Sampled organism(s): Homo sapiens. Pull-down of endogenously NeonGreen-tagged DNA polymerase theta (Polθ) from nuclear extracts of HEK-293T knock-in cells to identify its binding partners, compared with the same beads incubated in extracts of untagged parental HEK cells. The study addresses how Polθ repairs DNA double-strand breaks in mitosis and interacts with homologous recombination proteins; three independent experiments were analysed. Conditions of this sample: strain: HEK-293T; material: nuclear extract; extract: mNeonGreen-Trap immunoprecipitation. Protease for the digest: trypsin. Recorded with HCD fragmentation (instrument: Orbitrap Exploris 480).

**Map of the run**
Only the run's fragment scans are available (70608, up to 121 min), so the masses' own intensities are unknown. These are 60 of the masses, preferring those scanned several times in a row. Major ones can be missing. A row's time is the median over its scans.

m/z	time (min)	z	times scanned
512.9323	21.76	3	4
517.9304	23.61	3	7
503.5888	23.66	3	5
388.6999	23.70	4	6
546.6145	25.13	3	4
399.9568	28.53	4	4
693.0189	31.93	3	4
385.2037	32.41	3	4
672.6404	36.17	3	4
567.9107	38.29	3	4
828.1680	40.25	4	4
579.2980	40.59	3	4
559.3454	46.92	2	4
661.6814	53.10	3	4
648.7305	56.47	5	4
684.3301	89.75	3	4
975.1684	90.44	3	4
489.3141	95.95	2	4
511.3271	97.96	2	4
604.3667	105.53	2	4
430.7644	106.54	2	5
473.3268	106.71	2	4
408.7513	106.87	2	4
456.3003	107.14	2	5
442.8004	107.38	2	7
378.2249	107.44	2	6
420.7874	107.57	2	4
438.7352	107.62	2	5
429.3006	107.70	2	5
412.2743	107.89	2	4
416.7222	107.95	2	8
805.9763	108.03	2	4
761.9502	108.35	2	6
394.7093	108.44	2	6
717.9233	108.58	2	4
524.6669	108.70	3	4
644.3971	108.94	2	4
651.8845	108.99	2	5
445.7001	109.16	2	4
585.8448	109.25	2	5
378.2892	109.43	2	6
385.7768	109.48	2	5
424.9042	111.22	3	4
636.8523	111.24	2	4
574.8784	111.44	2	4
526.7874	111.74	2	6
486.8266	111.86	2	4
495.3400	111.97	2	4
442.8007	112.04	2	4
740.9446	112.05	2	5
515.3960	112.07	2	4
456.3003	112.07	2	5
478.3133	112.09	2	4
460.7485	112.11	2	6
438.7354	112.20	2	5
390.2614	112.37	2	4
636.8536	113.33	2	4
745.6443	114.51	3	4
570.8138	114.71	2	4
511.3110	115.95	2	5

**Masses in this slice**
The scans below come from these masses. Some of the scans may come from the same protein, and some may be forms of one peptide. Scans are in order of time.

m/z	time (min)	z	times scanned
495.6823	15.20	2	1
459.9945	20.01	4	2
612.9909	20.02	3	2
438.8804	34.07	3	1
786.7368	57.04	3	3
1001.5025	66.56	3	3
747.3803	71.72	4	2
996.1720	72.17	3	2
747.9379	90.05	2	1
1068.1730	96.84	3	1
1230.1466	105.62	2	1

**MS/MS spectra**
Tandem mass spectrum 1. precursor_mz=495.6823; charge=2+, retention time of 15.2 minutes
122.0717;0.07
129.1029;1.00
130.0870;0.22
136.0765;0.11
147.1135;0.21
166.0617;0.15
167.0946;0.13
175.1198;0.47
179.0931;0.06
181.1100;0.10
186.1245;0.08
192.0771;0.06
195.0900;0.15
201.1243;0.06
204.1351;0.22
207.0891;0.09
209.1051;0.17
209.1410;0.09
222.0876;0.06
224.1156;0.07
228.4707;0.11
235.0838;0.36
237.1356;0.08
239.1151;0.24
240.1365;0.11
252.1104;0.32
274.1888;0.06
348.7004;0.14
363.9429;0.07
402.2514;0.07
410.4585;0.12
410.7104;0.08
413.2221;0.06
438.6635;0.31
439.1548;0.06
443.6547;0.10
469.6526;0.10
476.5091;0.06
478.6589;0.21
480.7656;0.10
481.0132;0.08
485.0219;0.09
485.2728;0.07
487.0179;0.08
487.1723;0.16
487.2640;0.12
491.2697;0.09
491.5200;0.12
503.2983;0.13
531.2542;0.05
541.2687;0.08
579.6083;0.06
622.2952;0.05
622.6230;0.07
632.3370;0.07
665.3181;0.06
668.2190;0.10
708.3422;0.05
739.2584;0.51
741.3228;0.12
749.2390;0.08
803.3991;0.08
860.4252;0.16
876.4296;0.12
Candidate sequences:
* NHACE[Dehydrated]M[Oxidation]CGK (prob. 0.85)
From: Isoform 2 of Myc-associated zinc finger protein (MAZ, P56270-2) (or a close relative)
Peak identities:
147.1135  y1
204.1351  y2
668.2190  y6
739.2584  y7
438.6635  y8 2+
252.1104  b2
129.1029  y1-H2O
130.0870  y1-NH3
186.1245  y2-H2O
235.0838  b2-NH3
224.1156  a2
487.1723  parent-NH3 2+

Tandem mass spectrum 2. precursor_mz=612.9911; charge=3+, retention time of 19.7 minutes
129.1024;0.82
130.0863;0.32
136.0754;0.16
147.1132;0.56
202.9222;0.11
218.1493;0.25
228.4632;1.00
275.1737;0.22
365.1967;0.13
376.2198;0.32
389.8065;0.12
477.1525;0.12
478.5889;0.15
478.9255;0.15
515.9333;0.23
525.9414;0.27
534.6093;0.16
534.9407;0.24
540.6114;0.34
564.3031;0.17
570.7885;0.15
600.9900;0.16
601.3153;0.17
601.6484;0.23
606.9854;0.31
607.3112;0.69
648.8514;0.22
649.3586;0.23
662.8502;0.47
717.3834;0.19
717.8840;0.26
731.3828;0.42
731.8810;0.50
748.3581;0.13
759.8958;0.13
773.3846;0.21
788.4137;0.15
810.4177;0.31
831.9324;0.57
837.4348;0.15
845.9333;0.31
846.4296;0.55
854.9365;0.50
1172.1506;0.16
Candidate sequences:
* NGYNLRRHEAIHTGAK (prob. 0.90)
From: Isoform 2 of Myc-associated zinc finger protein (MAZ, P56270-2) (or a close relative)
Peak identities:
147.1132  y1
218.1493  y2
275.1737  y3
376.2198  y4
570.7885  b9 2+
662.8502  b11 2+
731.3828  b12 2+
810.4177  b14 2+
845.9333  b15 2+
129.1024  y1-H2O
130.0863  y1-NH3
773.3846  b13-NH3 2+
606.9854  parent-H2O 3+
607.3112  parent-NH3 3+
136.0754  imm Y
731.8810  b12 2+ 13C
846.4296  b15 2+ 13C

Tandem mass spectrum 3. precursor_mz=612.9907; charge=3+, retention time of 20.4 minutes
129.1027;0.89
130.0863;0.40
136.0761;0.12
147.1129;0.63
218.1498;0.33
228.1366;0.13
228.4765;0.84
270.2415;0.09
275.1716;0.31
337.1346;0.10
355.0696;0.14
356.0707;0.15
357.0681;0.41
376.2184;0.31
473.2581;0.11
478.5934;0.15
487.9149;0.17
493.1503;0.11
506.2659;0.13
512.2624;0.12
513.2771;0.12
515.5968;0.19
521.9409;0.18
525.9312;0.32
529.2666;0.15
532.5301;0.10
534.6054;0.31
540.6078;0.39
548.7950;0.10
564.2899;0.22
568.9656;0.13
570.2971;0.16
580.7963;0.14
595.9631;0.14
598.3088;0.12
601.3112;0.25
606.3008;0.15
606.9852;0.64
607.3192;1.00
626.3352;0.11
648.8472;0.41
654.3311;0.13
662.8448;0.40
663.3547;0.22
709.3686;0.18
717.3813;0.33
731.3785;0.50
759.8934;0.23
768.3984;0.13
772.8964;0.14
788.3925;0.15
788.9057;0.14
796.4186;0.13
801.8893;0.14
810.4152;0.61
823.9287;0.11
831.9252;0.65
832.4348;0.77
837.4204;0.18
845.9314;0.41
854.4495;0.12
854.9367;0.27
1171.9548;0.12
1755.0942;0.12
The same precursor as scan 2. Shared peaks include that scan's b11 2+, b12 2+, b14 2+, b15 2+, y1, y2, y3 and y4.
Candidate sequences:
* NGYNLRRHEAIHTGAK (prob. 0.90)
From: Isoform 2 of Myc-associated zinc finger protein (MAZ, P56270-2) (or a close relative)
Peak identities:
147.1129  y1
218.1498  y2
275.1716  y3
376.2184  y4
513.2771  y5
506.2659  b8 2+
606.3008  b10 2+
662.8448  b11 2+
731.3785  b12 2+
810.4152  b14 2+
845.9314  b15 2+
129.1027  y1-H2O
130.0863  y1-NH3
654.3311  b11-NH3 2+
772.8964  b13-H2O 2+
801.8893  b14-NH3 2+
837.4204  b15-NH3 2+
606.9852  parent-H2O 3+
607.3192  parent-NH3 3+
136.0761  imm Y

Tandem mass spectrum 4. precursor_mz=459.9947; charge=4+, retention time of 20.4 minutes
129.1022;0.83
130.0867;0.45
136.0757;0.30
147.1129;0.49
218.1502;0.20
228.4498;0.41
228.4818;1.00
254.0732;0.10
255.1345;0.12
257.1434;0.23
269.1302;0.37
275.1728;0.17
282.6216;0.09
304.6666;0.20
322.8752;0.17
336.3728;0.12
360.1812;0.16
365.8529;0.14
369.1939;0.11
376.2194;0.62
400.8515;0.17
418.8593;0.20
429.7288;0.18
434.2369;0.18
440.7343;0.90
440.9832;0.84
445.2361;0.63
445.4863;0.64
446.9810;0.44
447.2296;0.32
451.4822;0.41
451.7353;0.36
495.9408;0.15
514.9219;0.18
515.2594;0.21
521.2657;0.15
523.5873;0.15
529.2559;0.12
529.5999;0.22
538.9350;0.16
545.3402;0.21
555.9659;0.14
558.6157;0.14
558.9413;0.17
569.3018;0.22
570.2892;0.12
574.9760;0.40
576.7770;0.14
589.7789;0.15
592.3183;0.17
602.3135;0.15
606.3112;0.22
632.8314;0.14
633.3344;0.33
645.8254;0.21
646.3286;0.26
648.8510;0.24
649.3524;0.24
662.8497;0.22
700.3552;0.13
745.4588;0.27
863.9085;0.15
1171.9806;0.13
The same neutral mass as scan 3, in a different charge state and at about the same time. Shared peaks include that scan's b10 2+, b11 2+, y1, y2, y3 and y4.
Candidate sequences:
* NGYNLRRHEAIHTGAK (prob. 0.99)
From: Isoform 2 of Myc-associated zinc finger protein (MAZ, P56270-2) (or a close relative)
Peak identities:
147.1129  y1
218.1502  y2
275.1728  y3
376.2194  y4
257.1434  y5 2+
555.9659  y14 3+
574.9760  y15 3+
606.3112  b10 2+
662.8497  b11 2+
129.1022  y1-H2O
130.0867  y1-NH3
700.3552  b6-H2O
136.0757  imm Y

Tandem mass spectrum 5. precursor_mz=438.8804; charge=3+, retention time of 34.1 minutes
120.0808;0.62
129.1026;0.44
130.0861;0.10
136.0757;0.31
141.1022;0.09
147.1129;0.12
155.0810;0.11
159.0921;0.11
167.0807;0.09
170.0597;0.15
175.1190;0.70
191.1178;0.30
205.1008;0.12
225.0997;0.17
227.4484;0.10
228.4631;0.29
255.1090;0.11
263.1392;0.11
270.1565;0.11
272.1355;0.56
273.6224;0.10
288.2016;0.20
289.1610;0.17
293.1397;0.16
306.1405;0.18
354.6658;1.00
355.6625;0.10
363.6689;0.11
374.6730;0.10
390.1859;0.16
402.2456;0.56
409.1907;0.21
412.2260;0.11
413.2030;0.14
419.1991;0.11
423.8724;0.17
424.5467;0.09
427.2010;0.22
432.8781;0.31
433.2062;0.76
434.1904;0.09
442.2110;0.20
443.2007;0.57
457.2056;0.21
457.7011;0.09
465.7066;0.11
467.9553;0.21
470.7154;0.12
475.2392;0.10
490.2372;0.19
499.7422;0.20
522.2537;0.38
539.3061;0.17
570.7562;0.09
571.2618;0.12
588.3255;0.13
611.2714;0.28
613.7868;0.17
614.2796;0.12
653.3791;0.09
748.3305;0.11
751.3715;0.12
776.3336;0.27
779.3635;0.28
Candidate sequences: unassigned

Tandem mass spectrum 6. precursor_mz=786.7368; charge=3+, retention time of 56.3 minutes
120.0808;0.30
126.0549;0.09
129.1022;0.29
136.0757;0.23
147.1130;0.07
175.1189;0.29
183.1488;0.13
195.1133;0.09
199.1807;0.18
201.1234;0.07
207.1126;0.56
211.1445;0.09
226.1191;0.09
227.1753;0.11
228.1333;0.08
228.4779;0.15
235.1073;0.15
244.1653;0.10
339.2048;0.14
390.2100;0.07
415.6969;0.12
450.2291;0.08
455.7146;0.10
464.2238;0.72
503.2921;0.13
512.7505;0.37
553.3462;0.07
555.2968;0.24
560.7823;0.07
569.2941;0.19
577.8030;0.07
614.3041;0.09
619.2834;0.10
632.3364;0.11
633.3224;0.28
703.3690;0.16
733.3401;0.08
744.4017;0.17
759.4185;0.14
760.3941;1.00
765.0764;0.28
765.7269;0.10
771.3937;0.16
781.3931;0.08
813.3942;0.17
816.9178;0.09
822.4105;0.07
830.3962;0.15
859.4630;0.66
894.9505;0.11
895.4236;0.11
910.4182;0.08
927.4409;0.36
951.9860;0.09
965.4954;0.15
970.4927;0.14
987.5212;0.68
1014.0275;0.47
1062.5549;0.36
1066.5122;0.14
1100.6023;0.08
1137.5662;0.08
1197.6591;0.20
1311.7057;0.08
Candidate sequences:
* SFPPPQGHAQNPLQVGAELQSR (prob. 0.99)
From: Isoform 2 of Myc-associated zinc finger protein (MAZ, P56270-2) (or a close relative)
Peak identities:
175.1189  y1
390.2100  y3
503.2921  y4
632.3364  y5
703.3690  y6
760.3941  y7
859.4630  y8
987.5212  y9
1100.6023  y10
1197.6591  y11
1311.7057  y12
965.4954  y18 2+
1014.0275  y19 2+
1062.5549  y20 2+
235.1073  b2
970.4927  y9-NH3
830.3962  b8-H2O
415.6969  b8-H2O 2+
207.1126  a2
183.1488  internal-PL-CO
195.1133  internal-PP
211.1445  internal-PL
226.1191  internal-PQ
228.1333  internal-QV
339.2048  internal-PLQ
614.3041  internal-PPPQGH
120.0808  imm F

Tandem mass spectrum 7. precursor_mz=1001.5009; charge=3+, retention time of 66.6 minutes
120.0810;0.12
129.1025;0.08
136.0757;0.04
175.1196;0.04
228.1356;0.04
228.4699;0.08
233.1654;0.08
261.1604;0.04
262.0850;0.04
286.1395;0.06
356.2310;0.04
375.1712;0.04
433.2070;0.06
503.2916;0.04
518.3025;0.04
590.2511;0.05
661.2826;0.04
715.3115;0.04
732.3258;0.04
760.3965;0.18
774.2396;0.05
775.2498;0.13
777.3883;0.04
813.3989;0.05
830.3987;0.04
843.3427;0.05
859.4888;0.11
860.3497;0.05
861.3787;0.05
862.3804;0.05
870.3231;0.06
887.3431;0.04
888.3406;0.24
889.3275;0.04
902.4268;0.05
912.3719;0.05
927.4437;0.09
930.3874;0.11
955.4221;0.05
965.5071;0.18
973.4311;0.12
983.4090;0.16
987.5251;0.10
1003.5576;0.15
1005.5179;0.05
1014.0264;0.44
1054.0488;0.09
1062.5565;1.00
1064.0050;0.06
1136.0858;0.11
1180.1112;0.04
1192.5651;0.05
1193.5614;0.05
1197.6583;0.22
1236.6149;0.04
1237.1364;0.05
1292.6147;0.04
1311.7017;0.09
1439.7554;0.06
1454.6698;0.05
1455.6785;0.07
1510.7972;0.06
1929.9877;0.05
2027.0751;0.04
Against scan 6, this peptide measures about 644.29 Da heavier. The peaks in common include scan 6's y4, y7, y9, y11, y12, y18 2+, y19 2+ and y20 2+.
Candidate sequences:
* GVGGLM[Oxidation]NSFPPPQGHAQNPLQVGAELQSR (prob. 0.90)
From: Isoform 2 of Myc-associated zinc finger protein (MAZ, P56270-2) (or a close relative)
Peak identities:
175.1196  y1
503.2916  y4
760.3965  y7
987.5251  y9
1197.6583  y11
1311.7017  y12
1439.7554  y13
1510.7972  y14
1929.9877  y18
965.5071  y18 2+
2027.0751  y19
1014.0264  y19 2+
1062.5565  y20 2+
1136.0858  y21 2+
1236.6149  y23 2+
732.3258  b8
1005.5179  y19-NH3 2+
1054.0488  y20-NH3 2+
715.3115  b8-NH3
861.3787  b9-H2O
862.3804  b9-NH3
1064.0050  b21-NH3 2+
129.1025  a2
228.1356  internal-QV
262.0850  internal-M[Oxidation]N
375.1712  internal-LM[Oxidation]N
120.0810  imm F

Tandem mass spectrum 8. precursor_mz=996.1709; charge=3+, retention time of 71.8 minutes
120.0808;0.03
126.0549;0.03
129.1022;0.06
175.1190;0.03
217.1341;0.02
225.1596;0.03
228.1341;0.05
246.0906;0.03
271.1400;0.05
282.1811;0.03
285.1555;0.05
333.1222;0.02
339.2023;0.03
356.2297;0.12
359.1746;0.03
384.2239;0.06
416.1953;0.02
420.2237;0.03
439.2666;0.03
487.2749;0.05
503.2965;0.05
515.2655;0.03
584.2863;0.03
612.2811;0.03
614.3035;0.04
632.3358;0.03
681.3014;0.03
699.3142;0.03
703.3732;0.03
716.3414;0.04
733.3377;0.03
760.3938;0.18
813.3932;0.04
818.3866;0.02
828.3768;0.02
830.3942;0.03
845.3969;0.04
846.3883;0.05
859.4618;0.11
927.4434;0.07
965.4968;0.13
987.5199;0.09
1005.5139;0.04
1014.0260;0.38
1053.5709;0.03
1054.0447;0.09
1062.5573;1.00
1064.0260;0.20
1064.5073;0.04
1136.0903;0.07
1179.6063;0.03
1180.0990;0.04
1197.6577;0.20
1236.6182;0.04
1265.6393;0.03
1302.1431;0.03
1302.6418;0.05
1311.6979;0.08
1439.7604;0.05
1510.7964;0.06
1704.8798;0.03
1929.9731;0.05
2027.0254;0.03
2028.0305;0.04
Compared with scan 7, the neutral mass is about 15.99 Da lighter. The peaks in common include that scan's y13, y14, y18, y18 2+, y19 2+, y20 2+, y21 2+ and y23 2+. Moved by the same mass: that scan's b8 to 716.3414.
Candidate sequences:
* GVGGLMNSFPPPQGHAQNPLQVGAELQSR (prob. 0.99)
From: Isoform 2 of Myc-associated zinc finger protein (MAZ, P56270-2) (or a close relative)
Peak identities:
175.1190  y1
503.2965  y4
632.3358  y5
703.3732  y6
760.3938  y7
859.4618  y8
987.5199  y9
1197.6577  y11
1311.6979  y12
1439.7604  y13
1510.7964  y14
1704.8798  y16
1929.9731  y18
965.4968  y18 2+
2027.0254  y19
1014.0260  y19 2+
1062.5573  y20 2+
1136.0903  y21 2+
1179.6063  y22 2+
1236.6182  y23 2+
1302.1431  y24 2+
271.1400  b4
384.2239  b5
515.2655  b6
716.3414  b8
1005.5139  y19-NH3 2+
1054.0447  y20-NH3 2+
612.2811  b7-NH3
699.3142  b8-NH3
845.3969  b9-H2O
846.3883  b9-NH3
129.1022  a2
356.2297  a5
228.1341  internal-QV
246.0906  internal-MN
285.1555  internal-QVG
333.1222  internal-MNS
339.2023  internal-PLQ
359.1746  internal-LMN
416.1953  internal-GLMN
420.2237  internal-PPPQ
614.3035  internal-PPPQGH
120.0808  imm F
1180.0990  y22 2+ 13C
1302.6418  y24 2+ 13C
2028.0305  y19 13C

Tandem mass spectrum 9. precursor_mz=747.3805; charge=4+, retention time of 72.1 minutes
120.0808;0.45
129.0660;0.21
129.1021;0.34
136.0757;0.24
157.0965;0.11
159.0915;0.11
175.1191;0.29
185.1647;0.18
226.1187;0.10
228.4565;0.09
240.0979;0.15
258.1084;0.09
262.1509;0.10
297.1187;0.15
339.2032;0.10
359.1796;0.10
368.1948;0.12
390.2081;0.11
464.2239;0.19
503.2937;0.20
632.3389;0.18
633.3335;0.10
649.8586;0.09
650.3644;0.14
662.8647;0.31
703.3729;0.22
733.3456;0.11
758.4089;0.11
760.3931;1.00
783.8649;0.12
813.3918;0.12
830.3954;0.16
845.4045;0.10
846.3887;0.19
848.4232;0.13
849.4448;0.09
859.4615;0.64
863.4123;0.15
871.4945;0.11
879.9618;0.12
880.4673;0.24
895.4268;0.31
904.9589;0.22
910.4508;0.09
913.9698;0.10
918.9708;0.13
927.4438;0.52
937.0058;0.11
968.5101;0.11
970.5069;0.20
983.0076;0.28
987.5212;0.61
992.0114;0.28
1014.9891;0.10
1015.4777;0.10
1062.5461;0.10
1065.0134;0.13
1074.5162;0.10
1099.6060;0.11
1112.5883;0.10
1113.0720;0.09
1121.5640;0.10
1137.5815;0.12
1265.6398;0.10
The same neutral mass as scan 8, in a different charge state and at about the same time. The peaks in common include that scan's y1, y4, y5, y6, y7, y8, y9 and y20 2+.
Candidate sequences:
* GVGGLMNSFPPPQGHAQNPLQVGAELQSR (prob. 0.90)
From: Isoform 2 of Myc-associated zinc finger protein (MAZ, P56270-2) (or a close relative)
Peak identities:
175.1191  y1
262.1509  y2
390.2081  y3
503.2937  y4
632.3389  y5
703.3729  y6
760.3931  y7
859.4615  y8
987.5212  y9
1062.5461  y20 2+
157.0965  b2
863.4123  b9
895.4268  b18 2+
845.4045  b9-H2O
846.3887  b9-NH3
129.1021  a2
129.0660  internal-GA
226.1187  internal-PQ
240.0979  internal-GAE-H2O
258.1084  internal-GAE
339.2032  internal-PLQ
120.0808  imm F

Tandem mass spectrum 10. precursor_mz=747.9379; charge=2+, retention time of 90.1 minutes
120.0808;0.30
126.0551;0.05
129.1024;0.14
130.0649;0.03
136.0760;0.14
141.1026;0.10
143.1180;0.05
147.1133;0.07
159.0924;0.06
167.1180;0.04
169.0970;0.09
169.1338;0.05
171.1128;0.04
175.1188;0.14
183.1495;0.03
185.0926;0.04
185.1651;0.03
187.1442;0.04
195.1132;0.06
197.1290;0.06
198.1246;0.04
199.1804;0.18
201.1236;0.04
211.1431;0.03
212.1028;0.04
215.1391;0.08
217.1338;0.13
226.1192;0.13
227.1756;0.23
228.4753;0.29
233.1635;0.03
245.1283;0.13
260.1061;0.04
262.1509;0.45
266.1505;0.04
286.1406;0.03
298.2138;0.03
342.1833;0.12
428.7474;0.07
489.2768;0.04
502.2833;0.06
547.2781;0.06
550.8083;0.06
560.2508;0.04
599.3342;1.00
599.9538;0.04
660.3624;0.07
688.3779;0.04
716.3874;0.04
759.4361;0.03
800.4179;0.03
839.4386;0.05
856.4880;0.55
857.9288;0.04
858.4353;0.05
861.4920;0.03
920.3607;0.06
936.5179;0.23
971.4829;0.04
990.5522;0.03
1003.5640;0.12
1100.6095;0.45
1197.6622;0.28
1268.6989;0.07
Candidate sequences:
* LLAPPFPVLGLDSR (prob. 0.99)
From: Isoform 2 of Myc-associated zinc finger protein (MAZ, P56270-2) (or a close relative)
Peak identities:
175.1188  y1
262.1509  y2
547.2781  y5
660.3624  y6
759.4361  y7
856.4880  y8
428.7474  y8 2+
1003.5640  y9
502.2833  y9 2+
1100.6095  y10
550.8083  y10 2+
1197.6622  y11
599.3342  y11 2+
1268.6989  y12
227.1756  b2
298.2138  b3
199.1804  a2
141.1026  internal-AP-CO
143.1180  internal-LG-CO
167.1180  internal-PP-CO
169.0970  internal-AP
169.1338  internal-PV-CO
171.1128  internal-LG
195.1132  internal-PP
197.1290  internal-PV
217.1338  internal-PF-CO
245.1283  internal-PF
266.1505  internal-APP
286.1406  internal-GLD
342.1833  internal-PPF
120.0808  imm F

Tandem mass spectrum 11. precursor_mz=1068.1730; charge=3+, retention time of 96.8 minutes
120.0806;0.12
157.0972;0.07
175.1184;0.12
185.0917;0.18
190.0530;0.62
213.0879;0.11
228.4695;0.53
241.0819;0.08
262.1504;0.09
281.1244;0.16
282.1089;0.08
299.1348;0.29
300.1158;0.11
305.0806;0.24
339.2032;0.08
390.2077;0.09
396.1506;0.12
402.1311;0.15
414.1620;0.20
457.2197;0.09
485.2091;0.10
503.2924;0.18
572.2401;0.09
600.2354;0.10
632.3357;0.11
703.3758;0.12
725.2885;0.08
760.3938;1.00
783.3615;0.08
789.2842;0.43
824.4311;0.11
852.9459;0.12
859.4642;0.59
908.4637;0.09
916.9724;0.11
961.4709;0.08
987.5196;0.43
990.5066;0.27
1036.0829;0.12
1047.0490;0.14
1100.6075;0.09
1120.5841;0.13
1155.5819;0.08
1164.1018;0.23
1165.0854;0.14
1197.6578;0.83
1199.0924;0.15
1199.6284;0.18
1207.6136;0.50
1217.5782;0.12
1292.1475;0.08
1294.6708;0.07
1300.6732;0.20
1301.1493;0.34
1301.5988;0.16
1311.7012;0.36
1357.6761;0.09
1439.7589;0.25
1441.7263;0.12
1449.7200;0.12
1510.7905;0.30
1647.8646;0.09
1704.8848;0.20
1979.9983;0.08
Candidate sequences:
* [Acetyl]-M[Oxidation]DPSNWSSFIFQGHAQNPLQVGAELQSR (prob. 0.99)
From: a variant or close relative of Isoform 2 of Myc-associated zinc finger protein (MAZ, P56270-2)
Peak identities:
175.1184  y1
262.1504  y2
390.2077  y3
503.2924  y4
632.3357  y5
703.3758  y6
760.3938  y7
859.4642  y8
987.5196  y9
1100.6075  y10
1197.6578  y11
1311.7012  y12
1439.7589  y13
1510.7905  y14
1647.8646  y15
824.4311  y15 2+
1704.8848  y16
852.9459  y16 2+
916.9724  y17 2+
1979.9983  y18
990.5066  y18 2+
1047.0490  y19 2+
1120.5841  y20 2+
1164.1018  y21 2+
1207.6136  y22 2+
1357.6761  y24 2+
1449.7200  y26 2+
190.0530  b1
305.0806  b2
402.1311  b3
789.2842  b6
1294.6708  y12-NH3
908.4637  y17-NH3 2+
1155.5819  y21-NH3 2+
1199.0924  y22-NH3 2+
1292.1475  y23-NH3 2+
241.0819  b2-CH4SO
725.2885  b6-CH4SO
157.0972  internal-VG
185.0917  internal-PS
213.0879  internal-DP
281.1244  internal-PSN-H2O
299.1348  internal-PSN
339.2032  internal-PLQ
414.1620  internal-DPSN
120.0806  imm F

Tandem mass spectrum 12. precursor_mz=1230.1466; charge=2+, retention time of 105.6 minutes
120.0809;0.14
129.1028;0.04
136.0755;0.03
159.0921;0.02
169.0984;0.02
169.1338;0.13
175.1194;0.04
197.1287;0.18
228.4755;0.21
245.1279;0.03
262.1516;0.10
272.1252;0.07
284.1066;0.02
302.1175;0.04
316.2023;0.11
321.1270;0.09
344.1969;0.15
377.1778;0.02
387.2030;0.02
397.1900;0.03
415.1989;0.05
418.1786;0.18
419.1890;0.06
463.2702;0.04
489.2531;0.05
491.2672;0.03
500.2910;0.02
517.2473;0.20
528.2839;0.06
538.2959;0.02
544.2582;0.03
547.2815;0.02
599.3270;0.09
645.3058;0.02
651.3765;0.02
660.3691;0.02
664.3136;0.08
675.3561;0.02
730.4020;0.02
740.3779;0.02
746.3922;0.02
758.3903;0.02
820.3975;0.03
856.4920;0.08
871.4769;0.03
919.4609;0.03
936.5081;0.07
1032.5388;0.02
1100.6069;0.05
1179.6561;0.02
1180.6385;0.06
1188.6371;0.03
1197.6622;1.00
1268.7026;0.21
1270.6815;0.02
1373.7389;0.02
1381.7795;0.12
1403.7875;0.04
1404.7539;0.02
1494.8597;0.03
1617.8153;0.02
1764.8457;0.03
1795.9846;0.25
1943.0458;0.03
Against scan 10, this peptide measures about 964.42 Da heavier. The peaks in common include scan 10's y2, y5, y6, y8, y10, y11, y11 2+ and y12.
Candidate sequences:
* [Acetyl]-MFPVFPCTLLAPPFPVLGLDSR (prob. 0.99)
From: Isoform 2 of Myc-associated zinc finger protein (MAZ, P56270-2) (or a close relative)
Peak identities:
175.1194  y1
262.1516  y2
377.1778  y3
547.2815  y5
660.3691  y6
856.4920  y8
1100.6069  y10
1197.6622  y11
599.3270  y11 2+
1268.7026  y12
1381.7795  y13
1494.8597  y14
1795.9846  y17
1943.0458  y18
321.1270  b2
418.1786  b3
517.2473  b4
664.3136  b5
245.1279  y2-NH3
1179.6561  y11-H2O
1180.6385  y11-NH3
489.2531  a4
169.0984  internal-AP
169.1338  internal-PV-CO
197.1287  internal-PV
284.1066  internal-PCT-H2O
302.1175  internal-PCT
344.1969  internal-FPV
415.1989  internal-PCTL
491.2672  internal-FPVF
528.2839  internal-PCTLL
544.2582  internal-PVFPC
645.3058  internal-PVFPCT
120.0809  imm F

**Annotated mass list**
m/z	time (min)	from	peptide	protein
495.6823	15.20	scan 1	NHACE[Dehydrated]M[Oxidation]CGK	MAZ (or a close relative)
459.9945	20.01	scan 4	NGYNLRRHEAIHTGAK	MAZ (or a close relative)
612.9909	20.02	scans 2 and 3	NGYNLRRHEAIHTGAK	MAZ (or a close relative)
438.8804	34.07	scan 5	unassigned	-
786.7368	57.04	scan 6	SFPPPQGHAQNPLQVGAELQSR	MAZ (or a close relative)
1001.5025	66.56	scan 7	GVGGLM[Oxidation]NSFPPPQGHAQNPLQVGAELQSR	MAZ (or a close relative)
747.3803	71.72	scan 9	GVGGLMNSFPPPQGHAQNPLQVGAELQSR	MAZ (or a close relative)
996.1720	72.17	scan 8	GVGGLMNSFPPPQGHAQNPLQVGAELQSR	MAZ (or a close relative)
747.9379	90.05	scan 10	LLAPPFPVLGLDSR	MAZ (or a close relative)
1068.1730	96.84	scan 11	[Acetyl]-M[Oxidation]DPSNWSSFIFQGHAQNPLQVGAELQSR	a variant or close relative of MAZ
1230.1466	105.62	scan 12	[Acetyl]-MFPVFPCTLLAPPFPVLGLDSR	MAZ (or a close relative)

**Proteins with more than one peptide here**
- Scans 1, 2, 3, 4, 6, 7, 8, 9, 10, 11 and 12: 7 peptides of Isoform 2 of Myc-associated zinc finger protein (MAZ, P56270-2) or of its close relatives.